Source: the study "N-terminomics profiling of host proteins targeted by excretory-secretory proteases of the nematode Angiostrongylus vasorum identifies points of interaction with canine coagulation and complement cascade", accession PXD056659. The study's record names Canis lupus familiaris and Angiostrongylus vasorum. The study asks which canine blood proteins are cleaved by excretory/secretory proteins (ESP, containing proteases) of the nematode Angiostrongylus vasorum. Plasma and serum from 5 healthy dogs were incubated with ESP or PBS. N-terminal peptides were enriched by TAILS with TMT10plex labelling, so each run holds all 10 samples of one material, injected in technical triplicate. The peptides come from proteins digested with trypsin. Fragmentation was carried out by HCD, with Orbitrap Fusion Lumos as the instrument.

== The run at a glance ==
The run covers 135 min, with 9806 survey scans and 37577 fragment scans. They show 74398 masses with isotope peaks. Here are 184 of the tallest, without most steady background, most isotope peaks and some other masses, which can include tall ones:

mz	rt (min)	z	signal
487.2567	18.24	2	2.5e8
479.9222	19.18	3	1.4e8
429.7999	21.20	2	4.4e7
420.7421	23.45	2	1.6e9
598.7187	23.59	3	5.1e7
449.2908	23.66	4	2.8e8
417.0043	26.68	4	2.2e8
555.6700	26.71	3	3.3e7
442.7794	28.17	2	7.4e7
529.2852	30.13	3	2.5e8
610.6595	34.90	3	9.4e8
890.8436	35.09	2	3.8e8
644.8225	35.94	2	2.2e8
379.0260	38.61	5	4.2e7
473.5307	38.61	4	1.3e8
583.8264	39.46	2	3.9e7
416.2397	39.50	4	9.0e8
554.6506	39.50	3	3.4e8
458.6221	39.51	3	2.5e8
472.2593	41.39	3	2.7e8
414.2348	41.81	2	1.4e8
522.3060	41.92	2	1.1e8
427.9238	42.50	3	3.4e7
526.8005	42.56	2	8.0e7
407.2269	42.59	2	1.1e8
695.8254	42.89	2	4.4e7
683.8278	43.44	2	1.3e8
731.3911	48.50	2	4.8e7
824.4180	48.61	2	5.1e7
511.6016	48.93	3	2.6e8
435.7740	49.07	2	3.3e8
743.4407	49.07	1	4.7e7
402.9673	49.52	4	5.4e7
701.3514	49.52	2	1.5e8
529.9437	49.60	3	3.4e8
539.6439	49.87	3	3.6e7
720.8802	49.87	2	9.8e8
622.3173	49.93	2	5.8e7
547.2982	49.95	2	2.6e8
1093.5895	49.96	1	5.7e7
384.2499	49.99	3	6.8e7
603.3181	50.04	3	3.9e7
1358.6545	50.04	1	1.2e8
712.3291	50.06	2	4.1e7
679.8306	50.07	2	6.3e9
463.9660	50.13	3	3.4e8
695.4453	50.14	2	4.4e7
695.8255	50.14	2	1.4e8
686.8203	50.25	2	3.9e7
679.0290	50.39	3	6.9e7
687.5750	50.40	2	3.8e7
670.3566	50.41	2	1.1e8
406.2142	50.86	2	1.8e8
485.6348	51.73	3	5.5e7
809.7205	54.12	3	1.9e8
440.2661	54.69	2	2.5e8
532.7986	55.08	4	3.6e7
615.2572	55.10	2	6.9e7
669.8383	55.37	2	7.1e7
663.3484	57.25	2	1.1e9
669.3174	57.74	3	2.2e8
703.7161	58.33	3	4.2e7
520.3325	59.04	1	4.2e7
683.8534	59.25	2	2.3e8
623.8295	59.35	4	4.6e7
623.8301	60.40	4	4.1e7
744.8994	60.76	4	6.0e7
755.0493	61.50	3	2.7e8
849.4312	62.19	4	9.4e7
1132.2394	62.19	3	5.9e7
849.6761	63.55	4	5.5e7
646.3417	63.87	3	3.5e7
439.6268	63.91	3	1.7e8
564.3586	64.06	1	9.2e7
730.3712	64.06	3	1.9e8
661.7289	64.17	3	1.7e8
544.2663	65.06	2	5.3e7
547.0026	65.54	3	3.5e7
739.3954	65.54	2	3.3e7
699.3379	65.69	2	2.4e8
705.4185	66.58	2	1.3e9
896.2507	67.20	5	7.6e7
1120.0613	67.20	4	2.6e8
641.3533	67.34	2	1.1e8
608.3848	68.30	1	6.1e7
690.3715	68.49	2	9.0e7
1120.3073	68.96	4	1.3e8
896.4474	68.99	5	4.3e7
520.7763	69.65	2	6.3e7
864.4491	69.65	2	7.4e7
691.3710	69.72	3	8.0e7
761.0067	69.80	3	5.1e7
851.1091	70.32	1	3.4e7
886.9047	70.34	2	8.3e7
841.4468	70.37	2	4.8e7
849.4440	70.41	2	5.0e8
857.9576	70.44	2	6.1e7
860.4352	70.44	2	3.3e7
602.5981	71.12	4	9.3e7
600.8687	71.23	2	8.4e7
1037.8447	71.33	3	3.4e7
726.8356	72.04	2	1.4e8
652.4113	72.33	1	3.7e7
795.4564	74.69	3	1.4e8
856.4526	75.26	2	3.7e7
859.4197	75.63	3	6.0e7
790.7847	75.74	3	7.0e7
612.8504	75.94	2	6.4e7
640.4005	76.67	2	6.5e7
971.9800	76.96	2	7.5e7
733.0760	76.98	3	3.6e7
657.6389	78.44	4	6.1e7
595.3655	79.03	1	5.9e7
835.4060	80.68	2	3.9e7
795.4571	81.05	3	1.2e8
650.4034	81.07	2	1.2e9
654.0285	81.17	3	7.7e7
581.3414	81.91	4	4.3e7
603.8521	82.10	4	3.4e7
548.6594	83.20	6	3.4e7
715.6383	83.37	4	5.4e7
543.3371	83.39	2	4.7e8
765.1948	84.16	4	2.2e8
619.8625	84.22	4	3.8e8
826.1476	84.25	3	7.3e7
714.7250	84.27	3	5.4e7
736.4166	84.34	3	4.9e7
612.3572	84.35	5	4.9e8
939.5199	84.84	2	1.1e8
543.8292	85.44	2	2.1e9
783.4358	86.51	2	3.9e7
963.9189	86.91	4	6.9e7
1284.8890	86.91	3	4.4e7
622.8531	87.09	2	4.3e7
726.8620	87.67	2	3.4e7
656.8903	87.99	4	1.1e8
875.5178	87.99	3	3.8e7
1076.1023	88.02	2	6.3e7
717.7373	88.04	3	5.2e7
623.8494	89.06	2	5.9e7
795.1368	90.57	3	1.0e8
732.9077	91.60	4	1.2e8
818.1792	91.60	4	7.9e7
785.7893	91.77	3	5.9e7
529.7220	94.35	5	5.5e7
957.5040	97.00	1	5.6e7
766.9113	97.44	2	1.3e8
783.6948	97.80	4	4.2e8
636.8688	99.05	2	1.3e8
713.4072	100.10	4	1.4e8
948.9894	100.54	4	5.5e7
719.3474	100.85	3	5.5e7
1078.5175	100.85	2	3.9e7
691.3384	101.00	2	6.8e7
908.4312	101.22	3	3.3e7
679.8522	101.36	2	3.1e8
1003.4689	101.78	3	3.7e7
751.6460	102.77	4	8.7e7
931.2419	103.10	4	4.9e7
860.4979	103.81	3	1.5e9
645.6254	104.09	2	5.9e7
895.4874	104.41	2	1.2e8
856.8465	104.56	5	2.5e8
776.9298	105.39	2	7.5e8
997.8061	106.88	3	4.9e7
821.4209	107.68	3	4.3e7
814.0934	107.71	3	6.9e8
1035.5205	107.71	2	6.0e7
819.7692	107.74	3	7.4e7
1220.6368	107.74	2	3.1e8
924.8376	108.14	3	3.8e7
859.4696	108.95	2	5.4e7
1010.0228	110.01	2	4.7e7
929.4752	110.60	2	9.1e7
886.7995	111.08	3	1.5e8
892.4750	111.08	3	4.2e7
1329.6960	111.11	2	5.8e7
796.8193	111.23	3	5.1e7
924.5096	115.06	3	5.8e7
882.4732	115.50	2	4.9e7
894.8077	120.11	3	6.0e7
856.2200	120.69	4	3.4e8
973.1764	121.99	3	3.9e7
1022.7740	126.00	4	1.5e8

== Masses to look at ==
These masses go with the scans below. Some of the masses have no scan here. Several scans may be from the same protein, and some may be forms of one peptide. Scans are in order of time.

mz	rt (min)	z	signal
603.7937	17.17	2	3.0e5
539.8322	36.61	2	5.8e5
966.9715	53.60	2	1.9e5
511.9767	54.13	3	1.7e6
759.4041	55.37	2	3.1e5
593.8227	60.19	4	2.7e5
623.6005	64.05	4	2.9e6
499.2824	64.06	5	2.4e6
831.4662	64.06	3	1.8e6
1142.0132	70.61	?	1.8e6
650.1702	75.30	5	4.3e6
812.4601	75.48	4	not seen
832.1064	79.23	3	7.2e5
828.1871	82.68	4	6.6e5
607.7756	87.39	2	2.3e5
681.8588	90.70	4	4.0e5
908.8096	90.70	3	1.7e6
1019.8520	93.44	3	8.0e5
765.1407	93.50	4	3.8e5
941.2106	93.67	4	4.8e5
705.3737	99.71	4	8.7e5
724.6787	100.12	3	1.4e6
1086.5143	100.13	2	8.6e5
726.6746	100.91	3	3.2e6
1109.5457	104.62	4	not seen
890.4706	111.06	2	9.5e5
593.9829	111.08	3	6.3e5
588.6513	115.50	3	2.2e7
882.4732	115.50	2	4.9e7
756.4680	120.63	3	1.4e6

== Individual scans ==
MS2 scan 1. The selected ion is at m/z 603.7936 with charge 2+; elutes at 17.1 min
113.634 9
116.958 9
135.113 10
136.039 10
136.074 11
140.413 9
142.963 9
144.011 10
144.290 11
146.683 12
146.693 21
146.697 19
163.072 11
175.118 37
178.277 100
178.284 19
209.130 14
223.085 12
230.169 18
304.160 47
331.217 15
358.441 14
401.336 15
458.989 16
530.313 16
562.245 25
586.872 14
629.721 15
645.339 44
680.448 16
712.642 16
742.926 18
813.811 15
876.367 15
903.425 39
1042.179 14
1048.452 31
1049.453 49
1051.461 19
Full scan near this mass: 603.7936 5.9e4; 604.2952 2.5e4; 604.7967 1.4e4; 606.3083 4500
Interpreted peaks: y1 at 175.118 | whole tag at 230.169 | y2 at 304.160 | b1 at 331.217 | b3 at 530.313 | y4 at 562.245 | b4 at 645.339 | y7 at 876.367 | b6 at 903.425
Peptide matches:
1. [TMT6plex]-TAQDEEER, 0.95
From: Joining chain of multimeric IgA and IgM (JCHAIN, A0A8C0Q3V1, Canis lupus)

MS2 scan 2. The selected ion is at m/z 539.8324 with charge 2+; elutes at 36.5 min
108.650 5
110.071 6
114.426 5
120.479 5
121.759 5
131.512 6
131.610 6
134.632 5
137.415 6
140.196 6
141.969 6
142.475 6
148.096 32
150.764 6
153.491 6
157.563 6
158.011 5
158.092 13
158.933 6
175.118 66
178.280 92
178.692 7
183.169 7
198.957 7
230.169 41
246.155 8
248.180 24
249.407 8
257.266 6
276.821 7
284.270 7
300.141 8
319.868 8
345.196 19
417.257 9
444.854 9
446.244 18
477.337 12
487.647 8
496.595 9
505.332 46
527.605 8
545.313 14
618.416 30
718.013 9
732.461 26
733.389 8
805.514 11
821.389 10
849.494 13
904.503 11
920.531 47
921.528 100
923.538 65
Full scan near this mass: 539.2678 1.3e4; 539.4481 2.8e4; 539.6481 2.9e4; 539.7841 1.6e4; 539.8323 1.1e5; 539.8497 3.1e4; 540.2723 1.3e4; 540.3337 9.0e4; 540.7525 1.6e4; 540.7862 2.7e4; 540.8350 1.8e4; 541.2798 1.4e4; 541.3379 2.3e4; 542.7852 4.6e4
Interpreted peaks: y1-NH3 at 158.092 | y1 at 175.118 | whole tag at 230.169 | y2 at 246.155 | b5++ at 417.257 | a2 at 477.337 | b2 at 505.332 | b3 at 618.416 | b4 at 732.461
Peptide matches:
1. K[TMT6plex]FLNTAR, 0.55
2. something unlisted, 0.45
From: Complement C3 (C3, A0A8C0NYP3, Canis lupus), if the peptide is right

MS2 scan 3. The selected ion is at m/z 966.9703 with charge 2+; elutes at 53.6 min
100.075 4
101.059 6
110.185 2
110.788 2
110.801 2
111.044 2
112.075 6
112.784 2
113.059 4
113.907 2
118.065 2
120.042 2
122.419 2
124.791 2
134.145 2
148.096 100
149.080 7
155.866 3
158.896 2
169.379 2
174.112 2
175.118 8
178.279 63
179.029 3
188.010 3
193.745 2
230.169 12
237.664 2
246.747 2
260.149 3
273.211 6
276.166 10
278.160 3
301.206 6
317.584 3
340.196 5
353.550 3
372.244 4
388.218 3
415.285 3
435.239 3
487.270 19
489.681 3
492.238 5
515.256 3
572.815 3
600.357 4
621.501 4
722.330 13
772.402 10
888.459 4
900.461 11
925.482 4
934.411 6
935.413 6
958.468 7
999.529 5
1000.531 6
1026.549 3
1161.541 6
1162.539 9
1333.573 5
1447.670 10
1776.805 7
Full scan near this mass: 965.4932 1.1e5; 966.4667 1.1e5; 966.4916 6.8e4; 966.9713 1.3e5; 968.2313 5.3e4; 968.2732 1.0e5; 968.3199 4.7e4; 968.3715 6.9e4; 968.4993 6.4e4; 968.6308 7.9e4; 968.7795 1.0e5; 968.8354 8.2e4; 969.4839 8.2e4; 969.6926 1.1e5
Interpreted peaks: y1 at 175.118 | whole tag at 230.169 | a1 at 273.211 | y2 at 276.166 | b1 at 301.206 | b2 at 372.244 | b3 at 487.270 | y4 at 492.238 | b4 at 600.357 | y6 at 722.330 | b6 at 772.402 | b7 at 900.461 | y8 at 934.411 | y8 M+1 at 935.413 | b8 at 999.529 | b8 M+1 at 1000.531 | y10 at 1161.541 | y10 M+1 at 1162.539 | y12 at 1333.573
Peptide matches:
1. [TMT6plex]-AADLGDQVPDTESETR, 0.99
From: Complement C3 (C3, A0A8C0NYP3, Canis lupus)

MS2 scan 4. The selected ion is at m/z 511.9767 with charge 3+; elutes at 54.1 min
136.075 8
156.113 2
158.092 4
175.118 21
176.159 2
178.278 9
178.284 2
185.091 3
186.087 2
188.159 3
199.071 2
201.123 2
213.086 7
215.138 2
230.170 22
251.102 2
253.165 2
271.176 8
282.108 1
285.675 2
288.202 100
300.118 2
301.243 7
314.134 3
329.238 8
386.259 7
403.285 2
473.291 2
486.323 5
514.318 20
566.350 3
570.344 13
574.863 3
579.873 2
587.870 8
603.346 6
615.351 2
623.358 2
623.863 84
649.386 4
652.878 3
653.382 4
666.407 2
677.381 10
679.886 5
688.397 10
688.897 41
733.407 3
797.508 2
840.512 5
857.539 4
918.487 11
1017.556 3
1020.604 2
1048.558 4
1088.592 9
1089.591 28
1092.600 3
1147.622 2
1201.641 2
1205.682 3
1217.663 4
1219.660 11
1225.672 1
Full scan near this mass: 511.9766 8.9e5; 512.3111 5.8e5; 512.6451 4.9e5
Interpreted peaks: imm Y at 136.075 | y1-NH3 at 158.092 | y1 at 175.118 | int(GQ) at 186.087 | whole tag at 230.170 | y2-NH3 at 271.176 | y2 at 288.202 | a1 at 301.243 | b1 at 329.238 | b2 at 386.259 | int(K[TMT6plex]D) at 473.291 | a3 at 486.323 | b3 at 514.318 | b6++ at 566.350 | int(PK[TMT6plex]D) at 570.344 | y8++ at 603.346 | b7-NH3++ at 615.351 | b7++ at 623.863 | a4 at 649.386 | b4 at 677.381 | int(YPK[TMT6plex]D) at 733.407 | y5-NH3 at 840.512 | y5 at 857.539 | y6 at 1020.604 | y8 at 1205.682
Peptide matches:
1. [TMT6plex]-VGQYPK[TMT6plex]DLR, 0.99
From: Complement C3 (C3, A0A8C0NYP3, Canis lupus)

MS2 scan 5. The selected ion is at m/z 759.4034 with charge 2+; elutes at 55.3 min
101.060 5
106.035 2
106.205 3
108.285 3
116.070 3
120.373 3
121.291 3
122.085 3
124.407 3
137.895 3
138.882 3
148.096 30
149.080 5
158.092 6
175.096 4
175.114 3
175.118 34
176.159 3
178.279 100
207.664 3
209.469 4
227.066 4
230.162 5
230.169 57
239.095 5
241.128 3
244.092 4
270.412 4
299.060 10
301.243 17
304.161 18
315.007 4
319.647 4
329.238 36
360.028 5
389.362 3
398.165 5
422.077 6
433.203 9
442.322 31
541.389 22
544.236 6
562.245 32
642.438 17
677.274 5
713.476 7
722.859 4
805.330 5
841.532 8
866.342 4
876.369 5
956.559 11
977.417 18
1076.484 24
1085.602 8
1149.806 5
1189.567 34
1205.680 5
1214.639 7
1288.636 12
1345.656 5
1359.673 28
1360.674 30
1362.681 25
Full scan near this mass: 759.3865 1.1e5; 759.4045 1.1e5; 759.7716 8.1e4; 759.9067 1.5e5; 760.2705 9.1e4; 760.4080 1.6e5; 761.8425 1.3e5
Against scan 1, the neutral mass is about 311.22 Da heavier. Recurring here: that scan's y1, y2, y4 and y7. Shifted by that mass: that scan's b1 to 642.438 (b4 here), b3 to 841.532 (b6 here), b4 to 956.559 (b7 here), b6 to 1214.639 (b9 here).
Interpreted peaks: y1-NH3 at 158.092 | y1 at 175.118 | whole tag at 230.169 | int(QD) at 244.092 | a1 at 301.243 | y2 at 304.161 | b1 at 329.238 | y3 at 433.203 | b2 at 442.322 | b3 at 541.389 | y4-H2O at 544.236 | y4 at 562.245 | b4 at 642.438 | y5 at 677.274 | b5 at 713.476 | y6 at 805.330 | b6 at 841.532 | y7 at 876.369 | b7 at 956.559 | y8 at 977.417 | y9 at 1076.484 | b8 at 1085.602 | y10 at 1189.567 | b9 at 1214.639
Peptide matches:
1. [TMT6plex]-VLVTAQDEEER, 0.99
From: Joining chain of multimeric IgA and IgM (JCHAIN, A0A8C0Q3V1, Canis lupus)

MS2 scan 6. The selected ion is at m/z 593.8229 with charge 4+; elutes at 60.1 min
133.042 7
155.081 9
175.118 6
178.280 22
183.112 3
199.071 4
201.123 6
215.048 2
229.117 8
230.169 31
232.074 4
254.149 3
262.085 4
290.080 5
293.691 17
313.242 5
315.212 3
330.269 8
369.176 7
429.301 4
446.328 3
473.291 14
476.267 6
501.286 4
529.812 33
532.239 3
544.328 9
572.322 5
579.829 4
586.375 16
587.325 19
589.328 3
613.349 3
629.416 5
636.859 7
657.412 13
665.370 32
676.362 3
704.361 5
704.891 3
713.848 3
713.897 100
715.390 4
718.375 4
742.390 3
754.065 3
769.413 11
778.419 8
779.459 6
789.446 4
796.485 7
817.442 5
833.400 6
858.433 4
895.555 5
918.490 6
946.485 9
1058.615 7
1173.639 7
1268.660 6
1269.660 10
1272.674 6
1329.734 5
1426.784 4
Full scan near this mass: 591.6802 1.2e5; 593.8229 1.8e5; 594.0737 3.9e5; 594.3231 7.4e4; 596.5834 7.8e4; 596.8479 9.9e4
Interpreted peaks: imm C(cam) at 133.042 | int(PG) at 155.081 | y1 at 175.118 | a2 at 201.123 | b2 at 229.117 | whole tag at 230.169 | int(AC[Carbamidomethyl]) at 232.074 | int(PGV) at 254.149 | int(C[Carbamidomethyl]E-CO) at 262.085 | int(C[Carbamidomethyl]E) at 290.080 | b3++ at 293.691 | int(PGVD) at 369.176 | int(K[TMT6plex]A) at 429.301 | int(DK[TMT6plex]) at 473.291 | y10+++ at 476.267 | y6++ at 529.812 | int(PGVDY) at 532.239 | int(DK[TMT6plex]A) at 544.328 | b3 at 586.375 | y7++ at 587.325 | int(K[TMT6plex]AC[Carbamidomethyl]) at 589.328 | a4 at 629.416 | y8++ at 636.859 | b4 at 657.412 | y9++ at 665.370 | int(DK[TMT6plex]AC[Carbamidomethyl]) at 704.361 | y10-H2O++ at 704.891 | y10++ at 713.897 | y14+++ at 715.390 | int(K[TMT6plex]AC[Carbamidomethyl]E) at 718.375 | y11-H2O++ at 769.413 | y11++ at 778.419 | y4-NH3 at 779.459 | a5 at 789.446 | y4 at 796.485 | b5 at 817.442 | y12++ at 858.433 | y5 at 895.555 | a6 at 918.490 | b6 at 946.485 | y6 at 1058.615 | y7 at 1173.639 | y9 at 1329.734 | y10 at 1426.784
Peptide matches:
1. LDK[TMT6plex]AC[Carbamidomethyl]EPGVDYVYK[TMT6plex]TR, 0.99
From: Complement C3 (C3, A0A8C0NYP3, Canis lupus)

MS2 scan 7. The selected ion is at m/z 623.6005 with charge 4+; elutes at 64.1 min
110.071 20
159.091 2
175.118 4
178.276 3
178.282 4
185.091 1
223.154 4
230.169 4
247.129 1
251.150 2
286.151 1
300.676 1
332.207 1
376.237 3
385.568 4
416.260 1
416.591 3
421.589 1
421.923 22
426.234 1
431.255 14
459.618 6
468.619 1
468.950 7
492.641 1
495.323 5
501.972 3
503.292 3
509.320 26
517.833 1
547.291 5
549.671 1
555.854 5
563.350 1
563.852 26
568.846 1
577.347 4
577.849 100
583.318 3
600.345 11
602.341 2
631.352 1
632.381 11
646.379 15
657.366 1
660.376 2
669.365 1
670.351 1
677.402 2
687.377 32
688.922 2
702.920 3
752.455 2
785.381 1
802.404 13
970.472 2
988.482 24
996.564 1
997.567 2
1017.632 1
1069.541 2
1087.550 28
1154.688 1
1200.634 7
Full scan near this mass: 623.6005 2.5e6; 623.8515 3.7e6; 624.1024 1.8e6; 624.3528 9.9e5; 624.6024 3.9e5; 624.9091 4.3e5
Interpreted peaks: imm H at 110.071 | imm W at 159.091 | y1 at 175.118 | int(SP) at 185.091 | int(HI-CO) at 223.154 | whole tag at 230.169 | int(HI) at 251.150 | y2-NH3 at 286.151 | y5++ at 300.676 | b6+++ at 385.568 | y3 at 416.260 | int(PSLQ) at 426.234 | b7+++ at 431.255 | b8+++ at 468.950 | int(K[TMT6plex]H) at 495.323 | b9+++ at 501.972 | y4 at 503.292 | b5++ at 509.320 | b3 at 547.291 | b6-H2O++ at 568.846 | b6++ at 577.849 | y5-NH3 at 583.318 | y5 at 600.345 | b11+++ at 602.341 | b12+++ at 631.352 | a4 at 632.381 | b7++ at 646.379 | b4 at 660.376 | y6-NH3 at 670.351 | y6 at 687.377 | b8++ at 702.920 | b9++ at 752.455 | y7-NH3 at 785.381 | y7 at 802.404 | y8-H2O at 970.472 | y8 at 988.482 | b5 at 1017.632 | y9-H2O at 1069.541 | y9 at 1087.550 | b6 at 1154.688 | y10 at 1200.634
Peptide matches:
1. [TMT6plex]-STEIK[TMT6plex]HHIVWDSPSLQR, 0.99
From: Complement C3 (C3, A0A8C0NYP3, Canis lupus)

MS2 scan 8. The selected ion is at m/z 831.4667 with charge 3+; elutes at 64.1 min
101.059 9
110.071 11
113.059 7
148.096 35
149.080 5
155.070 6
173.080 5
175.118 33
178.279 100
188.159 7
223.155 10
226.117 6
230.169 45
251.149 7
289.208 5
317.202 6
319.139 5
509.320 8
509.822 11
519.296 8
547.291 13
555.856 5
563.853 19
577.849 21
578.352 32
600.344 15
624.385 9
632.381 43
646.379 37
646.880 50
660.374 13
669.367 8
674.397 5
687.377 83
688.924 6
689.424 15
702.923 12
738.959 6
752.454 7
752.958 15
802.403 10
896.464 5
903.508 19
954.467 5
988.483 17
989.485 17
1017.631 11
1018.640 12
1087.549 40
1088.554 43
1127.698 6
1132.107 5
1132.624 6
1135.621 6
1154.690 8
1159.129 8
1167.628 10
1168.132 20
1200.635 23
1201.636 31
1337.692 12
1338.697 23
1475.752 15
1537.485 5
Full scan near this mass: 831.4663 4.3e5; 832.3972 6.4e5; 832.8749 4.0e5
Interpreted peaks: imm H at 110.071 | y1 at 175.118 | whole tag at 230.169 | a1 at 289.208 | b1 at 317.202 | b5++ at 509.320 | b5++ M+1 at 509.822 | a3 at 519.296 | b3 at 547.291 | b6++ at 577.849 | b6++ M+1 at 578.352 | y5 at 600.344 | a4 at 632.381 | b7++ at 646.379 | b7++ M+1 at 646.880 | b4 at 660.374 | y6-H2O at 669.367 | y6 at 687.377 | b8++ at 702.923 | b9++ at 752.454 | b9++ M+1 at 752.958 | y7 at 802.403 | y8 at 988.483 | y8 M+1 at 989.485 | b5 at 1017.631 | b5 M+1 at 1018.640 | y9 at 1087.549 | y9 M+1 at 1088.554 | b6 at 1154.690 | b16++ at 1159.129 | y10 at 1200.635 | y10 M+1 at 1201.636 | y11 at 1337.692 | y11 M+1 at 1338.697
Peptide matches:
1. [TMT6plex]-STEIK[TMT6plex]HHIVWDSPSLQR with an M+1 precursor, 0.99
From: Complement C3 (C3, A0A8C0NYP3, Canis lupus)

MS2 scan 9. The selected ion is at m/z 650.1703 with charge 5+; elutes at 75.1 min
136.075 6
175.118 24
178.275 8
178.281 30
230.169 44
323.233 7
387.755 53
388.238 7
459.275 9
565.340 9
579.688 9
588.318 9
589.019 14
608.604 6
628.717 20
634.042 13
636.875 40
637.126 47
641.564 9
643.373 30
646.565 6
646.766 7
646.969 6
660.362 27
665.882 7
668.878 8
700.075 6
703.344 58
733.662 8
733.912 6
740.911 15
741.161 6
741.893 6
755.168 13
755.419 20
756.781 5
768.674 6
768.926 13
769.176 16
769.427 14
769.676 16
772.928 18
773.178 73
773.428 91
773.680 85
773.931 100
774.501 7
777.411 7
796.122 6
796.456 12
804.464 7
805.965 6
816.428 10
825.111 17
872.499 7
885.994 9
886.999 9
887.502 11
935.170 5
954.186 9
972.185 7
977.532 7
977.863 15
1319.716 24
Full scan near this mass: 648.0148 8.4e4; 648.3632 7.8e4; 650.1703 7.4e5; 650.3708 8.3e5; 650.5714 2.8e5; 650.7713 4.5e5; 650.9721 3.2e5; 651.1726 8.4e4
Interpreted peaks: imm Y at 136.075 | y1 at 175.118 | whole tag at 230.169 | y3++ at 323.233 | y4++ at 387.755 | b2 at 388.238 | b3 at 459.275 | b9+++ at 565.340 | b4 at 588.318 | b10+++ at 589.019 | b11+++ at 643.373 | p-H2O^5 at 646.565 | p-NH3^5 at 646.766 | p-NH3^5 M+1 at 646.969 | y9++ at 660.362 | b8++ at 668.878 | b5 at 703.344 | y10++ at 741.893 | y13+++ at 756.781 | y4 at 774.501 | y11++ at 777.411 | b6 at 816.428 | b16+++ at 825.111 | y5-NH3 at 872.499 | y9 at 1319.716
Peptide matches:
1. [TMT6plex]-SAAEDLYK[TMT6plex]K[TMT6plex]AYPTTMDEK[TMT6plex]IR, 0.99
From: Apolipoprotein C-II (APOC2, P12278, Canis lupus)

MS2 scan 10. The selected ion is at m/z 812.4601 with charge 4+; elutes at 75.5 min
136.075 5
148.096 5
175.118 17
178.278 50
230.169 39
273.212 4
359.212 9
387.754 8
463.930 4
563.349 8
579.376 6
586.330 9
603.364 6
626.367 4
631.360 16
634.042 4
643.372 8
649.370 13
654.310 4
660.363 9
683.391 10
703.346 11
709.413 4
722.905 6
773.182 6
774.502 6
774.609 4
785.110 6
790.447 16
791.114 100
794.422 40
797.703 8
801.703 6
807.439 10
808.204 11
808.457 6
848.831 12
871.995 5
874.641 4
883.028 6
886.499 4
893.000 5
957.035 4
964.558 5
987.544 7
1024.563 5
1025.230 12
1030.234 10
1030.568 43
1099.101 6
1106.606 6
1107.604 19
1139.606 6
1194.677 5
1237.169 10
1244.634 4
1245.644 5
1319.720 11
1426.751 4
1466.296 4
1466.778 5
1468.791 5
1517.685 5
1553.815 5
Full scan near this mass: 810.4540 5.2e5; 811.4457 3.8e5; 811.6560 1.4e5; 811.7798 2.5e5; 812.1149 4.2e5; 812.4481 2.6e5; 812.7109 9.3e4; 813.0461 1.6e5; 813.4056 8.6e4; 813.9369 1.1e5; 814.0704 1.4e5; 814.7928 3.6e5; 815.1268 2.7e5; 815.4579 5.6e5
Same neutral mass as scan 9, at another charge and at about the same time. Recurring here: that scan's b5, b11+++, y1, y4, y4++, y9 and y9++.
Interpreted peaks: imm Y at 136.075 | y1 at 175.118 | whole tag at 230.169 | y4++ at 387.754 | b11+++ at 643.372 | y9++ at 660.363 | b5 at 703.346 | b13+++ at 709.413 | y4 at 774.502 | p-NH3++++ at 808.204 | p-NH3++++ M+1 at 808.457 | y15+++ at 848.831 | b10++ at 883.028 | b11++ at 964.558 | b16++ at 1237.169 | y9 at 1319.720 | y11 at 1553.815
Peptide matches:
1. [TMT6plex]-SAAEDLYK[TMT6plex]K[TMT6plex]AYPTTMDEK[TMT6plex]IR, 0.90
From: Apolipoprotein C-II (APOC2, P12278, Canis lupus)

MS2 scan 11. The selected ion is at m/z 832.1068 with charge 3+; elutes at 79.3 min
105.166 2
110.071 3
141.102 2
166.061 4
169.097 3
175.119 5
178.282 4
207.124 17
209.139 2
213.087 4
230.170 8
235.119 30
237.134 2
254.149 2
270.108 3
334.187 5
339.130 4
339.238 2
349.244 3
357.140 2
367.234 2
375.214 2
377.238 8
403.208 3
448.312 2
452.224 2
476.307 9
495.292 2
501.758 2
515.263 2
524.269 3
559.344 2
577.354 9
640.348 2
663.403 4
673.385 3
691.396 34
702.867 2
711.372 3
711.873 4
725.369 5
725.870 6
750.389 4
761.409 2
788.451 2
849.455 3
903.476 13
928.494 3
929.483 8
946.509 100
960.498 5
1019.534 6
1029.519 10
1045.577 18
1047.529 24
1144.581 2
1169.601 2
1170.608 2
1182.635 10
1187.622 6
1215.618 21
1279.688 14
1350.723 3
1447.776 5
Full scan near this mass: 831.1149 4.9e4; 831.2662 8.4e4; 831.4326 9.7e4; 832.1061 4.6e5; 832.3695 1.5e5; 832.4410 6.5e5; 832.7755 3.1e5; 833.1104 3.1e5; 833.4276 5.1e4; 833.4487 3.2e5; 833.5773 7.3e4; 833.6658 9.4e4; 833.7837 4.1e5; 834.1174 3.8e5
Interpreted peaks: imm H at 110.071 | int(PA-CO) at 141.102 | int(PA) at 169.097 | y1 at 175.119 | int(PH-CO) at 207.124 | int(HV-CO) at 209.139 | int(PD) at 213.087 | whole tag at 230.170 | int(PH) at 235.119 | int(HV) at 237.134 | int(PVG) at 254.149 | int(PDG) at 270.108 | int(PHV) at 334.187 | a1 at 349.244 | int(PDGS) at 357.140 | int(PVGI) at 367.234 | b1 at 377.238 | int(PAPH) at 403.208 | a2 at 448.312 | y3 at 452.224 | b2 at 476.307 | int(PVGIQ) at 495.292 | b3-H2O at 559.344 | b3 at 577.354 | y11++ at 640.348 | a4 at 663.403 | b4-H2O at 673.385 | b4 at 691.396 | b12++ at 725.369 | b12++ M+1 at 725.870 | y6 at 750.389 | b5 at 788.451 | y7 at 849.455 | b6 at 903.476 | y8-NH3 at 929.483 | y8 at 946.509 | b7 at 960.498 | a8 at 1019.534 | b8-H2O at 1029.519 | y9 at 1045.577 | b8 at 1047.529 | b9 at 1144.581 | y10 at 1182.635 | a10 at 1187.622 | b10 at 1215.618 | y11 at 1279.688 | y12 at 1350.723 | y13 at 1447.776
Peptide matches:
1. [TMT6plex]-FVTNPDGSPAPHVPVGIQNYR, 0.99
From: Complement C3 (C3, A0A8C0NYP3, Canis lupus)

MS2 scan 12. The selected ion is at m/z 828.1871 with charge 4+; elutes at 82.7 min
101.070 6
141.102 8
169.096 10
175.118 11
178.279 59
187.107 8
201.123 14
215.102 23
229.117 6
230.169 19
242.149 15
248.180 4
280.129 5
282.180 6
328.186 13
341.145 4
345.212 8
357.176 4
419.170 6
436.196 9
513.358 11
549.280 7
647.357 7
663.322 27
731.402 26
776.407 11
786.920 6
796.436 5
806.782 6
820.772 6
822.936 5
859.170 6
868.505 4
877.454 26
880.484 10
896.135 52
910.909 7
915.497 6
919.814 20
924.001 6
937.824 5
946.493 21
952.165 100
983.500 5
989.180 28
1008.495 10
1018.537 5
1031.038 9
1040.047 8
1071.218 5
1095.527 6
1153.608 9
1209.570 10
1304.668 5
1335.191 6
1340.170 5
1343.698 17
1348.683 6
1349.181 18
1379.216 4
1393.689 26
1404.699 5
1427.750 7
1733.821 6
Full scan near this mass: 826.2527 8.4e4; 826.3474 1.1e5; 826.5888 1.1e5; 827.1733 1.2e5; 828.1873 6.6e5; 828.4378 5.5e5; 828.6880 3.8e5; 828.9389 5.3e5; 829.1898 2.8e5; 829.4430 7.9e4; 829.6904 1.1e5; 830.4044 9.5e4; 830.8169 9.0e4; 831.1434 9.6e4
Interpreted peaks: imm Q at 101.070 | int(PA-CO) at 141.102 | int(PA) at 169.096 | y1 at 175.118 | a2 at 187.107 | int(DI-CO) at 201.123 | b2 at 215.102 | int(DI) at 229.117 | whole tag at 230.169 | int(IQ) at 242.149 | b3 at 328.186 | int(PEN) at 341.145 | int(DIQ) at 357.176 | y3-NH3 at 419.170 | y3 at 436.196 | y4 at 549.280 | y5 at 663.322 | y6 at 776.407 | y19+++ at 820.772 | y7 at 877.454 | y21+++ at 896.135 | y22+++ at 919.814 | y23+++ at 952.165 | y8 at 1008.495 | y9 at 1095.527 | y10 at 1209.570 | y21-NH3++ at 1335.191 | y21++ at 1343.698 | y22++ at 1379.216 | y12 at 1393.689 | y23++ at 1427.750 | y15 at 1733.821
Peptide matches:
1. VDIQPAPENVK[TMT6plex]RPQDALNSMTLNIC[Carbamidomethyl]TR, 0.99
From: Complement C3 (C3, A0A8C0NYP3, Canis lupus)

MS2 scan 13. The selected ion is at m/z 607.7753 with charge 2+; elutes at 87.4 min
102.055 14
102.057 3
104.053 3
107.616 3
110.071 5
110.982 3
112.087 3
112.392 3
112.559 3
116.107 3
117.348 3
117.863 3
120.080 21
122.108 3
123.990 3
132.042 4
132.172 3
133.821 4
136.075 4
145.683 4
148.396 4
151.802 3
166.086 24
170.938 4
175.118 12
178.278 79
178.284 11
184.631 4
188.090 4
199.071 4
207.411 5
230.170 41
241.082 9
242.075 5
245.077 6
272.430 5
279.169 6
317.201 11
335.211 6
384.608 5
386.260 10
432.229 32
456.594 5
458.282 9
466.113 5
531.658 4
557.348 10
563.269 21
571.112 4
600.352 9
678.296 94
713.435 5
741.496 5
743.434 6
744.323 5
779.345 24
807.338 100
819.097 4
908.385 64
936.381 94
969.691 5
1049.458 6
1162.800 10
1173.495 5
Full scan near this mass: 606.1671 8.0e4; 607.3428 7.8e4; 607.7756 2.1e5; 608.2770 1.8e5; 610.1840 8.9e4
Interpreted peaks: imm E at 102.055 | imm M at 104.053 | imm F at 120.080 | y1 at 166.086 | whole tag at 230.170 | int(DE) at 245.077 | y2 at 279.169 | b1 at 317.201 | b2 at 432.229 | b3 at 563.269 | b4 at 678.296 | a5 at 779.345 | b5 at 807.338 | a6 at 908.385 | b6 at 936.381 | b7 at 1049.458
Peptide matches:
1. [TMT6plex]-SDMDEELF, 0.99
From: Complement C3 (C3, A0A8C0NYP3, Canis lupus)

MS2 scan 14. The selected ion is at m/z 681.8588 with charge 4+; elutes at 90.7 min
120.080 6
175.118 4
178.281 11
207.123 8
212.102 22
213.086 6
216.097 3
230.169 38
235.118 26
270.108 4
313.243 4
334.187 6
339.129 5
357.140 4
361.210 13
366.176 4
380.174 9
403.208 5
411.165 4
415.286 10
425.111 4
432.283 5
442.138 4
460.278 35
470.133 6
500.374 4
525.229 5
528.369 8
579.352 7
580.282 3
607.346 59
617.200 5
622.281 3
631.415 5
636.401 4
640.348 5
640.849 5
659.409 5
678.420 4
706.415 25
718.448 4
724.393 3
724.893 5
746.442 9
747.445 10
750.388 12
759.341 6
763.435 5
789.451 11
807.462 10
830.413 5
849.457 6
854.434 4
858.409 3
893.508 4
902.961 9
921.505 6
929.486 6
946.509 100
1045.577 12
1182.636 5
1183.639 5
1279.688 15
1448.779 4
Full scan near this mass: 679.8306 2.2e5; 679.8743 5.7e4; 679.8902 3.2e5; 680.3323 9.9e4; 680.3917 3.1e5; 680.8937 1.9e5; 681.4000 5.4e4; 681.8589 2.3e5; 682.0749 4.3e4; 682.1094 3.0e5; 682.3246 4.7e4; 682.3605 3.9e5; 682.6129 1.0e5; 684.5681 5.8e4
Relative to scan 11, this peptide measures about 230.11 Da heavier. The peaks in common include scan 11's y1, y6, y7, y8, y9, y10, y11 and y11++. Shifted by that mass: scan 11's b1 to 607.346 (b3 here), b2 to 706.415 (b4 here), b3 to 807.462 (b5 here), b4 to 921.505 (b6 here).
Interpreted peaks: imm F at 120.080 | y1 at 175.118 | int(PH-CO) at 207.123 | int(NP) at 212.102 | int(PD) at 213.086 | int(TN) at 216.097 | whole tag at 230.169 | int(PH) at 235.118 | int(PDG) at 270.108 | int(PHV) at 334.187 | int(PDGS) at 357.140 | b1 at 361.210 | int(PAPH) at 403.208 | a2 at 432.283 | b2 at 460.278 | int(PDGSPA) at 525.229 | a3 at 579.352 | y4 at 580.282 | b3 at 607.346 | y11++ at 640.348 | y11++ M+1 at 640.849 | a4 at 678.420 | b4 at 706.415 | y13++ at 724.393 | y13++ M+1 at 724.893 | y6 at 750.388 | b5-H2O at 789.451 | b5 at 807.462 | y7 at 849.457 | a6 at 893.508 | b6 at 921.505 | y8-NH3 at 929.486 | y8 at 946.509 | y9 at 1045.577 | y10 at 1182.636 | y10 M+1 at 1183.639 | y11 at 1279.688
Peptide matches:
1. [TMT6plex]-MVFVTNPDGSPAPHVPVGIQNYR, 0.99
From: Complement C3 (C3, A0A8C0NYP3, Canis lupus)

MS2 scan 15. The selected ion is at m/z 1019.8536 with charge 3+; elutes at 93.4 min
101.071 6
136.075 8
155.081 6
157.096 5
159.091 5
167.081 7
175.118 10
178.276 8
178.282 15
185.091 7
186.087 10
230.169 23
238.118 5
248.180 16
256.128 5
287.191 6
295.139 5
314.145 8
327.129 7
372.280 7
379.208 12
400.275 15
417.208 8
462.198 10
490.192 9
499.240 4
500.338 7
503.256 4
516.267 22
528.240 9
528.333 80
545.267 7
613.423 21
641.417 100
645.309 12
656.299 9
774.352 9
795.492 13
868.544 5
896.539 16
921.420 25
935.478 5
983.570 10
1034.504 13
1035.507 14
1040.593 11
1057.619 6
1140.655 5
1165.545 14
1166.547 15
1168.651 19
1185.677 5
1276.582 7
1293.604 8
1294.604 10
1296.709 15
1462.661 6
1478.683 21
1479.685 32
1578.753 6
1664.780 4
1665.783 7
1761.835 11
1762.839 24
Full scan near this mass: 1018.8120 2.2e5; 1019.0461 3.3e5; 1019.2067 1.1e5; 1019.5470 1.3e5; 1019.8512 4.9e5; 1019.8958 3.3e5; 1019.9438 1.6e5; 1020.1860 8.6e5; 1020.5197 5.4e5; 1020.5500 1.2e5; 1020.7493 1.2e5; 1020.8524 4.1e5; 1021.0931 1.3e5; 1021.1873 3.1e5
Interpreted peaks: imm Q at 101.071 | int(PG) at 155.081 | int(VG) at 157.096 | int(PS-H2O) at 167.081 | y1 at 175.118 | int(PS) at 185.091 | int(GQ) at 186.087 | whole tag at 230.169 | int(PGT-H2O) at 238.118 | int(PGT) at 256.128 | b1 at 287.191 | int(GQQ) at 314.145 | a2 at 372.280 | y3 at 379.208 | b2 at 400.275 | y4-NH3 at 499.240 | a3 at 500.338 | y4 at 516.267 | int(PGTSGQ) at 528.240 | b3 at 528.333 | a4 at 613.423 | b4 at 641.417 | y5 at 645.309 | y6 at 774.352 | b6 at 795.492 | a7 at 868.544 | b7 at 896.539 | y7 at 921.420 | b8 at 983.570 | y8 at 1034.504 | y8 M+1 at 1035.507 | b9 at 1040.593 | a10 at 1140.655 | y9 at 1165.545 | y9 M+1 at 1166.547 | b10 at 1168.651 | y10-NH3 at 1276.582 | y10 at 1293.604 | y10 M+1 at 1294.604 | b11 at 1296.709 | y12 at 1478.683 | y12 M+1 at 1479.685 | y14 at 1664.780 | y14 M+1 at 1665.783 | y15 at 1761.835
Peptide matches:
1. [TMT6plex]-GIQLPGTSGQQPSVGQQMIFEEHGFR, 0.99
From: Isoform 1 of Fibronectin (FN1, Q28275-1, Canis lupus) (or a close relative)

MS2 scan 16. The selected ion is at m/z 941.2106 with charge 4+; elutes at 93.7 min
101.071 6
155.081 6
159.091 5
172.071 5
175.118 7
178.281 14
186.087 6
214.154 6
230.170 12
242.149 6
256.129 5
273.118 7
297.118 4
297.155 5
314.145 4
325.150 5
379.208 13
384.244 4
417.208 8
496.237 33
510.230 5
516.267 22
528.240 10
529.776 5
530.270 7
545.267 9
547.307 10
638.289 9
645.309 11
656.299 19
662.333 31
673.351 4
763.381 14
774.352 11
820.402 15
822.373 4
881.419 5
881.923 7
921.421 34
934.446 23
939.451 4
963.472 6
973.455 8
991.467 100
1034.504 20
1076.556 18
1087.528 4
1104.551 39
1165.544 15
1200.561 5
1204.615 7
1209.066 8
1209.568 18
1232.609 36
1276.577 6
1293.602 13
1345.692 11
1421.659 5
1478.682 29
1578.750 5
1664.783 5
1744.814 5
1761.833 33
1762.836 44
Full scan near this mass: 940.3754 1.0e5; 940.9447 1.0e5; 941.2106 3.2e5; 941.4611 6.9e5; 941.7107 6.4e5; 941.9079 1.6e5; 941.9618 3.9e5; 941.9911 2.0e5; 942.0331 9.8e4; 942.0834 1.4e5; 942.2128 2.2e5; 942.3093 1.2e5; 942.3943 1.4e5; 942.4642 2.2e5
Against scan 15, this peptide measures about 704.27 Da heavier. Shared peaks include scan 15's y6, y7, y8, y9, y10, y12, y14 and y15. Moved by the same mass: scan 15's b1 to 991.467 (b8 here), b2 to 1104.551 (b9 here), b3 to 1232.609 (b10 here), b4 to 1345.692 (b11 here).
Interpreted peaks: imm Q at 101.071 | int(PG) at 155.081 | int(GN) at 172.071 | y1 at 175.118 | int(GQ) at 186.087 | int(IQ-CO) at 214.154 | whole tag at 230.170 | int(IQ) at 242.149 | int(PGT) at 256.129 | int(TGN) at 273.118 | int(GQQ) at 314.145 | y3 at 379.208 | b2 at 384.244 | y4 at 516.267 | int(PGTSGQ) at 528.240 | b3 at 547.307 | y5 at 645.309 | b4 at 662.333 | b5 at 763.381 | y6 at 774.352 | b6 at 820.402 | y15++ at 881.419 | y15++ M+1 at 881.923 | y7 at 921.421 | b7 at 934.446 | a8 at 963.472 | b8-H2O at 973.455 | b8 at 991.467 | y8 at 1034.504 | a9 at 1076.556 | b9-NH3 at 1087.528 | b9 at 1104.551 | y9 at 1165.544 | y22-NH3++ at 1200.561 | a10 at 1204.615 | y22++ at 1209.066 | y22++ M+1 at 1209.568 | b10 at 1232.609 | y10-NH3 at 1276.577 | y10 at 1293.602 | b11 at 1345.692 | y11 at 1421.659 | y12 at 1478.682 | y14 at 1664.783 | y15-NH3 at 1744.814 | y15 at 1761.833 | y15 M+1 at 1762.836
Peptide matches:
1. [TMT6plex]-PGYDTGNGIQLPGTSGQQPSVGQQMIFEEHGFR, 0.99
From: Isoform 1 of Fibronectin (FN1, Q28275-1, Canis lupus) (or a close relative)

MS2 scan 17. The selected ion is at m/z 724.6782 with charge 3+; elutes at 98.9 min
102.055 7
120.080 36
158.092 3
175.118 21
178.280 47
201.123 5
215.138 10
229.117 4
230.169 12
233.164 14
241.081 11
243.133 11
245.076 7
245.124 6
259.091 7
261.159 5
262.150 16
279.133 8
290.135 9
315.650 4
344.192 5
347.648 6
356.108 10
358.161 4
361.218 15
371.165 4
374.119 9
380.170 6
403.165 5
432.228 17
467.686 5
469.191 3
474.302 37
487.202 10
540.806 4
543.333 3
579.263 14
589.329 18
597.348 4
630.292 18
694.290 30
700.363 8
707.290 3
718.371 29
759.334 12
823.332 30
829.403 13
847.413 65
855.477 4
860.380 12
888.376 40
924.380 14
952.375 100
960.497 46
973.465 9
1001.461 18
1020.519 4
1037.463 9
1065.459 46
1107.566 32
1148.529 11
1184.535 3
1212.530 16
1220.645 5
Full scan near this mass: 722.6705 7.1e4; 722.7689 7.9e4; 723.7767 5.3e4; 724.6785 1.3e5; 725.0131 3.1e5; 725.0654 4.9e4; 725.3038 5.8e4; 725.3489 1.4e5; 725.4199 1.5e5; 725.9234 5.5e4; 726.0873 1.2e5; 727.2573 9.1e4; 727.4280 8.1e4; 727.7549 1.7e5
Interpreted peaks: imm E at 102.055 | imm F at 120.080 | y1-NH3 at 158.092 | y1 at 175.118 | int(DI-CO) at 201.123 | int(EL-CO) at 215.138 | int(DI) at 229.117 | whole tag at 230.169 | int(LF-CO) at 233.164 | int(EE-H2O) at 241.081 | int(EL) at 243.133 | int(DE) at 245.076 | y2-NH3 at 245.124 | int(EE) at 259.091 | int(LF) at 261.159 | y2 at 262.150 | y3-NH3 at 344.192 | int(DEE-H2O) at 356.108 | int(EDI) at 358.161 | y3 at 361.218 | int(DEE) at 374.119 | b2 at 432.228 | y4 at 474.302 | int(DEEL) at 487.202 | b3 at 579.263 | y5 at 589.329 | b4-CH4SO at 630.292 | b4 at 694.290 | y6-H2O at 700.363 | y6 at 718.371 | b5-CH4SO at 759.334 | b5 at 823.332 | y7-H2O at 829.403 | y7 at 847.413 | b6-CH4SO at 888.376 | a6 at 924.380 | b6 at 952.375 | y8 at 960.497 | b7-CH4SO at 1001.461 | a7 at 1037.463 | b7 at 1065.459 | y9 at 1107.566 | b8-CH4SO at 1148.529 | a8 at 1184.535 | b8 at 1212.530 | y10 at 1220.645
Peptide matches:
1. [TMT6plex]-SDM[Oxidation]DEELFLEEDIVSR, 0.99
From: Complement C3 (C3, A0A8C0NYP3, Canis lupus)

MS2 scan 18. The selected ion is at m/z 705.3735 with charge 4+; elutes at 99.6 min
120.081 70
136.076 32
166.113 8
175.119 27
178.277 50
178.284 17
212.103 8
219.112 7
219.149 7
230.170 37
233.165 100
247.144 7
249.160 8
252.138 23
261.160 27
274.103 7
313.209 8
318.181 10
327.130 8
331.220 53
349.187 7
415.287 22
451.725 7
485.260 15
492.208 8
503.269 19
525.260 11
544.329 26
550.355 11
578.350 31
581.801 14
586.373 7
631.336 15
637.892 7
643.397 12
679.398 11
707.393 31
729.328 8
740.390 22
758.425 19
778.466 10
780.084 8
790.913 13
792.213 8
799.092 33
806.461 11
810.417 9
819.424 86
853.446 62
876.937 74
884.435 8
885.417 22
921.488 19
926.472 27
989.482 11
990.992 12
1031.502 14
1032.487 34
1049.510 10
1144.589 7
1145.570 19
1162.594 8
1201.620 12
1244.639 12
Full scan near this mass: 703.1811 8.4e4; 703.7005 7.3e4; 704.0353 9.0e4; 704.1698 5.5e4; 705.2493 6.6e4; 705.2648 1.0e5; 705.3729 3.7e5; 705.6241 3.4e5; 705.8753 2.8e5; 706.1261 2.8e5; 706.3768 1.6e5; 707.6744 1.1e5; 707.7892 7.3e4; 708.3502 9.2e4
Interpreted peaks: imm F at 120.081 | imm Y at 136.076 | y2++ at 166.113 | y1 at 175.119 | int(AF) at 219.112 | int(FV-CO) at 219.149 | whole tag at 230.170 | a2 at 233.165 | int(FV) at 247.144 | y4++ at 252.138 | b2 at 261.160 | int(DGT) at 274.103 | y2-H2O at 313.209 | int(AFV) at 318.181 | y2 at 331.220 | int(GK[TMT6plex]) at 415.287 | y8++ at 451.725 | y4-H2O at 485.260 | y4 at 503.269 | y9++ at 525.260 | int(GK[TMT6plex]E) at 544.329 | int(YGK[TMT6plex]) at 578.350 | y10++ at 581.801 | int(K[TMT6plex]EV) at 586.373 | y11++ at 631.336 | int(GK[TMT6plex]EV) at 643.397 | int(YGK[TMT6plex]E) at 707.393 | y6-NH3 at 729.328 | y13++ at 740.390 | y19+++ at 780.084 | y14++ at 790.913 | y20+++ at 799.092 | y15-H2O++ at 810.417 | y15++ at 819.424 | y21+++ at 853.446 | y16++ at 876.937 | y8-H2O at 884.435 | y8-NH3 at 885.417 | y17++ at 926.472 | y18++ at 990.992 | y9-H2O at 1031.502 | y9-NH3 at 1032.487 | y9 at 1049.510 | y10-H2O at 1144.589 | y10-NH3 at 1145.570 | y10 at 1162.594 | b21++ at 1244.639
Peptide matches:
1. FLYGK[TMT6plex]EVDGTAFVIFGVQDGDRR, 0.99
From: Complement C3 (C3, A0A8C0NYP3, Canis lupus)

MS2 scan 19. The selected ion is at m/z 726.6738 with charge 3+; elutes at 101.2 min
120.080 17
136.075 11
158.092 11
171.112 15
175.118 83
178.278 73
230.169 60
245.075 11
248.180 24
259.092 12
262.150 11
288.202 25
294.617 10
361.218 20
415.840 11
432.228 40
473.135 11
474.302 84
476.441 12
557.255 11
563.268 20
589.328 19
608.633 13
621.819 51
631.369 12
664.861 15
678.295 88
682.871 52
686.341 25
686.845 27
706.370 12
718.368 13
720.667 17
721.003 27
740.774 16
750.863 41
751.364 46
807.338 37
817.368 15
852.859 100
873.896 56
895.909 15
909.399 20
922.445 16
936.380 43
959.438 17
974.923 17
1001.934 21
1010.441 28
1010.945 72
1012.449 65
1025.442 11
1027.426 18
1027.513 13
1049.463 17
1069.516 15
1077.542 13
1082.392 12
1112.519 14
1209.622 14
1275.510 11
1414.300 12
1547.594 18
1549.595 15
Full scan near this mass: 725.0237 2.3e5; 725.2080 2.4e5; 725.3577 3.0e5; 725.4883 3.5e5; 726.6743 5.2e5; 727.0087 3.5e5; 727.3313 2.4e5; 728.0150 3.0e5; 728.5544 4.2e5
Compared with scan 17, this peptide measures about 5.99 Da heavier. Recurring here: that scan's b2, y1, y2, y3, y4, y5 and y6.
Interpreted peaks: imm F at 120.080 | y1-NH3 at 158.092 | y1 at 175.118 | whole tag at 230.169 | int(DE) at 245.075 | int(EE) at 259.092 | y2 at 262.150 | y3 at 361.218 | b2 at 432.228 | y4 at 474.302 | b3 at 563.268 | y5 at 589.328 | y10++ at 621.819 | b4 at 678.295 | y11++ at 686.341 | y11++ M+1 at 686.845 | y6 at 718.368 | p-H2O+++ at 720.667 | p-NH3+++ at 721.003 | y12++ at 750.863 | y12++ M+1 at 751.364 | b5 at 807.338 | y14++ at 873.896 | b6 at 936.380 | b7 at 1049.463 | y9-NH3 at 1112.519
Peptide matches:
1. [TMT6plex]-SDMDEELFLEEDIVSR + a sodium ion in place of a proton (+21.982 Da) (site open), 0.90
From: Complement C3 (C3, A0A8C0NYP3, Canis lupus)

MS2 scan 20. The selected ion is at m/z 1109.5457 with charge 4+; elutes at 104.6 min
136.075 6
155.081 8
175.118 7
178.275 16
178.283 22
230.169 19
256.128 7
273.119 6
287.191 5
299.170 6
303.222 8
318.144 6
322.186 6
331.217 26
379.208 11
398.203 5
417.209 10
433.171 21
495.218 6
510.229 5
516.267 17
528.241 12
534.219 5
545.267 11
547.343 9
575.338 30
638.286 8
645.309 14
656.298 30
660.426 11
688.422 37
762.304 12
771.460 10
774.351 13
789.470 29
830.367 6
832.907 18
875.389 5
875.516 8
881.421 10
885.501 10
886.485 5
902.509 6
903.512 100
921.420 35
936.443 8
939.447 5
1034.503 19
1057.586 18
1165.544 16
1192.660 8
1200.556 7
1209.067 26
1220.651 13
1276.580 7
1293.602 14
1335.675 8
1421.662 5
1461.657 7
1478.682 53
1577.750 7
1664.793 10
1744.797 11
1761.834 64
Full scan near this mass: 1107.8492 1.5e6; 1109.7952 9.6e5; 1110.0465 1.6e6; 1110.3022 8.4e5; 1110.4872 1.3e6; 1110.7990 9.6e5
Compared with scan 16, this peptide measures about 673.34 Da heavier. Recurring here: that scan's y8, y9, y10, y11, y12, y15, y15++ and y22++. Moved by the same mass: that scan's b2 to 1057.586 (b8 here), b3 to 1220.651 (b9 here), b4 to 1335.675 (b10 here).
Interpreted peaks: imm Y at 136.075 | int(PG) at 155.081 | y1 at 175.118 | whole tag at 230.169 | int(PGT) at 256.128 | int(TGN) at 273.119 | int(GIQ) at 299.170 | a1 at 303.222 | int(PGY) at 318.144 | y2 at 322.186 | b1 at 331.217 | y3 at 379.208 | int(PGYD) at 433.171 | y4 at 516.267 | int(PGTSGQ) at 528.241 | int(PGYDT) at 534.219 | a3 at 547.343 | b3 at 575.338 | y5 at 645.309 | a4 at 660.426 | b4 at 688.422 | b5-H2O at 771.460 | y6 at 774.351 | b5 at 789.470 | a6 at 875.516 | y15++ at 881.421 | b6-H2O at 885.501 | b6-NH3 at 886.485 | b6 at 903.512 | y7 at 921.420 | y16-H2O++ at 936.443 | y8 at 1034.503 | b8 at 1057.586 | y9 at 1165.544 | a9 at 1192.660 | y22-NH3++ at 1200.556 | y22++ at 1209.067 | b9 at 1220.651 | y10-NH3 at 1276.580 | y10 at 1293.602 | b10 at 1335.675 | y11 at 1421.662 | y12-NH3 at 1461.657 | y12 at 1478.682 | y13 at 1577.750 | y15-NH3 at 1744.797 | y15 at 1761.834
Peptide matches:
1. [TMT6plex]-TPFITNPGYDTGNGIQLPGTSGQQPSVGQQMIFEEHGFR, 0.99
From: Isoform 1 of Fibronectin (FN1, Q28275-1, Canis lupus) (or a close relative)

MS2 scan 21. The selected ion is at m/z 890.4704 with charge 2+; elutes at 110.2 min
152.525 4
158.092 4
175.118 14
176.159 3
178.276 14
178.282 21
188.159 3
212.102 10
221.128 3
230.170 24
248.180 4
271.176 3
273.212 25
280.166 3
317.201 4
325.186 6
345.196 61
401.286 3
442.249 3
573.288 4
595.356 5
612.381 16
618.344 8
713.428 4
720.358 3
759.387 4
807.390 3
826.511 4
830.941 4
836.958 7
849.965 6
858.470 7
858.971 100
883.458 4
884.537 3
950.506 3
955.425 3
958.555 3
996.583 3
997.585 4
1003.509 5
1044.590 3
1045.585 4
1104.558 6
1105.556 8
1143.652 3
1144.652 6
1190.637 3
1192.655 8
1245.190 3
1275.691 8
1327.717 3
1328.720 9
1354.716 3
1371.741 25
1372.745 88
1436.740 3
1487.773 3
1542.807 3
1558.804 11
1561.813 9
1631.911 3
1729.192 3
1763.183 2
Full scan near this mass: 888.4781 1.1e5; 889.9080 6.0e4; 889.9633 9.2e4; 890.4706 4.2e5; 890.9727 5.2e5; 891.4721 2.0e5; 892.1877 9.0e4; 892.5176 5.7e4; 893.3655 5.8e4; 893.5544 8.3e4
Interpreted peaks: y1-NH3 at 158.092 | y1 at 175.118 | whole tag at 230.170 | y2-NH3 at 271.176 | a1 at 317.201 | int(PNI) at 325.186 | b1 at 345.196 | y3 at 401.286 | b2 at 442.249 | b3 at 573.288 | y5-NH3 at 595.356 | y5 at 612.381 | y6 at 713.428 | b4 at 720.358 | b5 at 807.390 | y7 at 826.511 | p-CH4SO++ at 858.470 | y9-CH4SO at 996.583 | b7-CH4SO at 1003.509 | b8-CH4SO at 1104.558 | b8-CH4SO M+1 at 1105.556 | y10-CH4SO at 1143.652 | y12-CH4SO at 1371.741
Peptide matches:
1. [TMT6plex]-DPMFSM[Oxidation]ITPNILR, 0.99
From: Complement C3 (C3, A0A8C0NYP3, Canis lupus)

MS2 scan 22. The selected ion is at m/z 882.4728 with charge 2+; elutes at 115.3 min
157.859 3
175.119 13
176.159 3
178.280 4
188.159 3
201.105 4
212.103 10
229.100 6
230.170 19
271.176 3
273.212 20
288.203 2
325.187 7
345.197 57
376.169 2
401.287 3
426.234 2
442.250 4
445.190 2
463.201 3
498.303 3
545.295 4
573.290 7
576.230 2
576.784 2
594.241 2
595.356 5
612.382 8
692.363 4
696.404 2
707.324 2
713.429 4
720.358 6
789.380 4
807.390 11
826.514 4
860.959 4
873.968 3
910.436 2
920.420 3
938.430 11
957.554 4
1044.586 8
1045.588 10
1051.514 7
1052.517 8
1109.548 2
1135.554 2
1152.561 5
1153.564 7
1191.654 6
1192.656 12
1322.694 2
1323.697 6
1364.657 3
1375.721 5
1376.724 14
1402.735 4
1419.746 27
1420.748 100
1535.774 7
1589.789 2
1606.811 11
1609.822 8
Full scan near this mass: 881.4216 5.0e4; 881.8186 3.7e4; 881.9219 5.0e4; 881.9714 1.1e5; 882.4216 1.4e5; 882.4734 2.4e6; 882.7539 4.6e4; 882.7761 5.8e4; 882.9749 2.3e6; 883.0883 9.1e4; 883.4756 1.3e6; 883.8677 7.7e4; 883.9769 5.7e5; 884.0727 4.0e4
Against scan 21, this peptide measures about 16.00 Da lighter. The peaks in common include that scan's b3, b4, b5, y1, y3, y5, y6 and y7.
Interpreted peaks: y1 at 175.119 | int(PM-CO) at 201.105 | int(PN) at 212.103 | int(PM) at 229.100 | whole tag at 230.170 | y2-NH3 at 271.176 | y2 at 288.203 | int(PNI) at 325.187 | b1 at 345.197 | int(PMF) at 376.169 | y3 at 401.287 | int(ITPN) at 426.234 | b2 at 442.250 | int(PMFS) at 463.201 | y4-NH3 at 498.303 | a3 at 545.295 | b3 at 573.290 | int(PMFSM) at 594.241 | y5-NH3 at 595.356 | y5 at 612.382 | a4 at 692.363 | y6-NH3 at 696.404 | int(PMFSMI) at 707.324 | y6 at 713.429 | b4 at 720.358 | b5-H2O at 789.380 | b5 at 807.390 | y7 at 826.514 | a6 at 910.436 | b6-H2O at 920.420 | b6 at 938.430 | y8 at 957.554 | y9 at 1044.586 | y9 M+1 at 1045.588 | b7 at 1051.514 | b7 M+1 at 1052.517 | b8 at 1152.561 | b8 M+1 at 1153.564 | y10 at 1191.654 | y11 at 1322.694 | y12 at 1419.746
Peptide matches:
1. [TMT6plex]-DPMFSMITPNILR, 0.99
From: Complement C3 (C3, A0A8C0NYP3, Canis lupus)

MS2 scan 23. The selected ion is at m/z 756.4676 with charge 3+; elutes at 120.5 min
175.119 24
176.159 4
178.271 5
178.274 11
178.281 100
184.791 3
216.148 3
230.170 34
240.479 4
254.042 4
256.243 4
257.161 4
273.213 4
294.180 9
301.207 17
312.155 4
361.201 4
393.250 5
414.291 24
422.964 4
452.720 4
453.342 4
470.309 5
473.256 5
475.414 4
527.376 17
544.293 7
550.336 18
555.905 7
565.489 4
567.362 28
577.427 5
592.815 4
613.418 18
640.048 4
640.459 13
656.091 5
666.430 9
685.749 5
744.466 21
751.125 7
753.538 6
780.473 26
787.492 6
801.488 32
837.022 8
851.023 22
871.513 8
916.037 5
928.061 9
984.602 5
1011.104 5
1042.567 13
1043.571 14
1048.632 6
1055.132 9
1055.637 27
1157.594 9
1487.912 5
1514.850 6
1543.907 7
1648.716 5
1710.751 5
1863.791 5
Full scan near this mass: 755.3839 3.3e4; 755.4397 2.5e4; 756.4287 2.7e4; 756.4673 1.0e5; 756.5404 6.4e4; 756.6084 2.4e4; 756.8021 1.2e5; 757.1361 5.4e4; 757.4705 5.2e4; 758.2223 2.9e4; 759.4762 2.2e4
Interpreted peaks: y1 at 175.119 | whole tag at 230.170 | y2-NH3 at 257.161 | a1 at 273.213 | int(VPP) at 294.180 | b1 at 301.207 | int(VPPV) at 393.250 | b2 at 414.291 | int(LLLL) at 453.342 | y4 at 470.309 | b3 at 527.376 | y5-NH3 at 550.336 | b6++ at 555.905 | y5 at 567.362 | b7++ at 613.418 | b4 at 640.459 | y6 at 666.430 | b9++ at 744.466 | b5 at 753.538 | y7 at 780.473 | b10++ at 801.488 | b11++ at 851.023 | y9 at 1042.567 | y9 M+1 at 1043.571 | y10 at 1157.594 | b9 at 1487.912 | y11 at 1514.850
Peptide matches:
1. [TMT6plex]-ALLLLK[TMT6plex]DFDNVPPVVR, 0.99
From: Complement C3 (C3, A0A8C0NYP3, Canis lupus)

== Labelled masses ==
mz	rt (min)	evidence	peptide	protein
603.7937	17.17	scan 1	[TMT6plex]-TAQDEEER	JCHAIN
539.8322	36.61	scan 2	K[TMT6plex]FLNTAR (uncertain)	Complement C3 (A0A8C0NYP3), if the peptide is right
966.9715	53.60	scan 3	[TMT6plex]-AADLGDQVPDTESETR	Complement C3 (A0A8C0NYP3)
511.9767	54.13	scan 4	[TMT6plex]-VGQYPK[TMT6plex]DLR	Complement C3 (A0A8C0NYP3)
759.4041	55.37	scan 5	[TMT6plex]-VLVTAQDEEER	JCHAIN
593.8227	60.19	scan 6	LDK[TMT6plex]AC[Carbamidomethyl]EPGVDYVYK[TMT6plex]TR	Complement C3 (A0A8C0NYP3)
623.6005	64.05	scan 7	[TMT6plex]-STEIK[TMT6plex]HHIVWDSPSLQR	Complement C3 (A0A8C0NYP3)
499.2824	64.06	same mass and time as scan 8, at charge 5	[TMT6plex]-STEIK[TMT6plex]HHIVWDSPSLQR with an M+1 precursor	Complement C3 (A0A8C0NYP3)
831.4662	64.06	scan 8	[TMT6plex]-STEIK[TMT6plex]HHIVWDSPSLQR with an M+1 precursor	Complement C3 (A0A8C0NYP3)
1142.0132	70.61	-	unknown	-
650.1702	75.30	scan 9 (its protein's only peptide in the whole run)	[TMT6plex]-SAAEDLYK[TMT6plex]K[TMT6plex]AYPTTMDEK[TMT6plex]IR	APOC2 (rests on one peptide)
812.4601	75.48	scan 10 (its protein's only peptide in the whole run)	[TMT6plex]-SAAEDLYK[TMT6plex]K[TMT6plex]AYPTTMDEK[TMT6plex]IR	APOC2 (rests on one peptide)
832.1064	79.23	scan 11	[TMT6plex]-FVTNPDGSPAPHVPVGIQNYR	Complement C3 (A0A8C0NYP3)
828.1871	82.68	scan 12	VDIQPAPENVK[TMT6plex]RPQDALNSMTLNIC[Carbamidomethyl]TR	Complement C3 (A0A8C0NYP3)
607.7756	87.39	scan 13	[TMT6plex]-SDMDEELF	Complement C3 (A0A8C0NYP3)
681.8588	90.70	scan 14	[TMT6plex]-MVFVTNPDGSPAPHVPVGIQNYR	Complement C3 (A0A8C0NYP3)
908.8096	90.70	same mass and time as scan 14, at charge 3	[TMT6plex]-MVFVTNPDGSPAPHVPVGIQNYR	Complement C3 (A0A8C0NYP3)
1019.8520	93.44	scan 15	[TMT6plex]-GIQLPGTSGQQPSVGQQMIFEEHGFR	FN1 (or a close relative)
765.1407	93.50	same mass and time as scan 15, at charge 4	[TMT6plex]-GIQLPGTSGQQPSVGQQMIFEEHGFR	FN1 (or a close relative)
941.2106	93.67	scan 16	[TMT6plex]-PGYDTGNGIQLPGTSGQQPSVGQQMIFEEHGFR	FN1 (or a close relative)
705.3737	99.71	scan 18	FLYGK[TMT6plex]EVDGTAFVIFGVQDGDRR	Complement C3 (A0A8C0NYP3)
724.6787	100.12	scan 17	[TMT6plex]-SDM[Oxidation]DEELFLEEDIVSR	Complement C3 (A0A8C0NYP3)
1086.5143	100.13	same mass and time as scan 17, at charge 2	[TMT6plex]-SDM[Oxidation]DEELFLEEDIVSR	Complement C3 (A0A8C0NYP3)
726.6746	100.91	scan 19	[TMT6plex]-SDMDEELFLEEDIVSR with a sodium ion in place of a proton (+21.982 Da); the site is not settled	Complement C3 (A0A8C0NYP3)
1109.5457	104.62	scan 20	[TMT6plex]-TPFITNPGYDTGNGIQLPGTSGQQPSVGQQMIFEEHGFR	FN1 (or a close relative)
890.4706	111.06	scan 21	[TMT6plex]-DPMFSM[Oxidation]ITPNILR	Complement C3 (A0A8C0NYP3)
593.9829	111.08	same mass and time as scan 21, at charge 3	[TMT6plex]-DPMFSM[Oxidation]ITPNILR	Complement C3 (A0A8C0NYP3)
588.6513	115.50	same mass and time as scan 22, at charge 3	[TMT6plex]-DPMFSMITPNILR	Complement C3 (A0A8C0NYP3)
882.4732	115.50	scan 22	[TMT6plex]-DPMFSMITPNILR	Complement C3 (A0A8C0NYP3)
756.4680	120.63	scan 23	[TMT6plex]-ALLLLK[TMT6plex]DFDNVPPVVR	Complement C3 (A0A8C0NYP3)

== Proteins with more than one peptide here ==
- Scans 1 and 5: 2 peptides of Joining chain of multimeric IgA and IgM (JCHAIN, A0A8C0Q3V1, Canis lupus). These scans cover residues 19-29 of its 159 residues.
- Scans 3, 4, 6, 7, 8, 11, 12, 13, 14, 17, 18, 19, 21, 22 and 23: 12 peptides of Complement C3 (C3, A0A8C0NYP3, Canis lupus). These scans cover residues 73-85, 308-330, 422-444, 731-739, 799-814, 1014-1029, 1289-1304, 1354-1370, 1415-1441 and 1583-1598 of its 1713 residues. Scan 2 may belong here too.
- Scans 15, 16 and 20: 3 peptides of Isoform 1 of Fibronectin (FN1, Q28275-1, Canis lupus). These scans cover residues 1969-2007 of its 2334 residues. Each could also come from a close relative.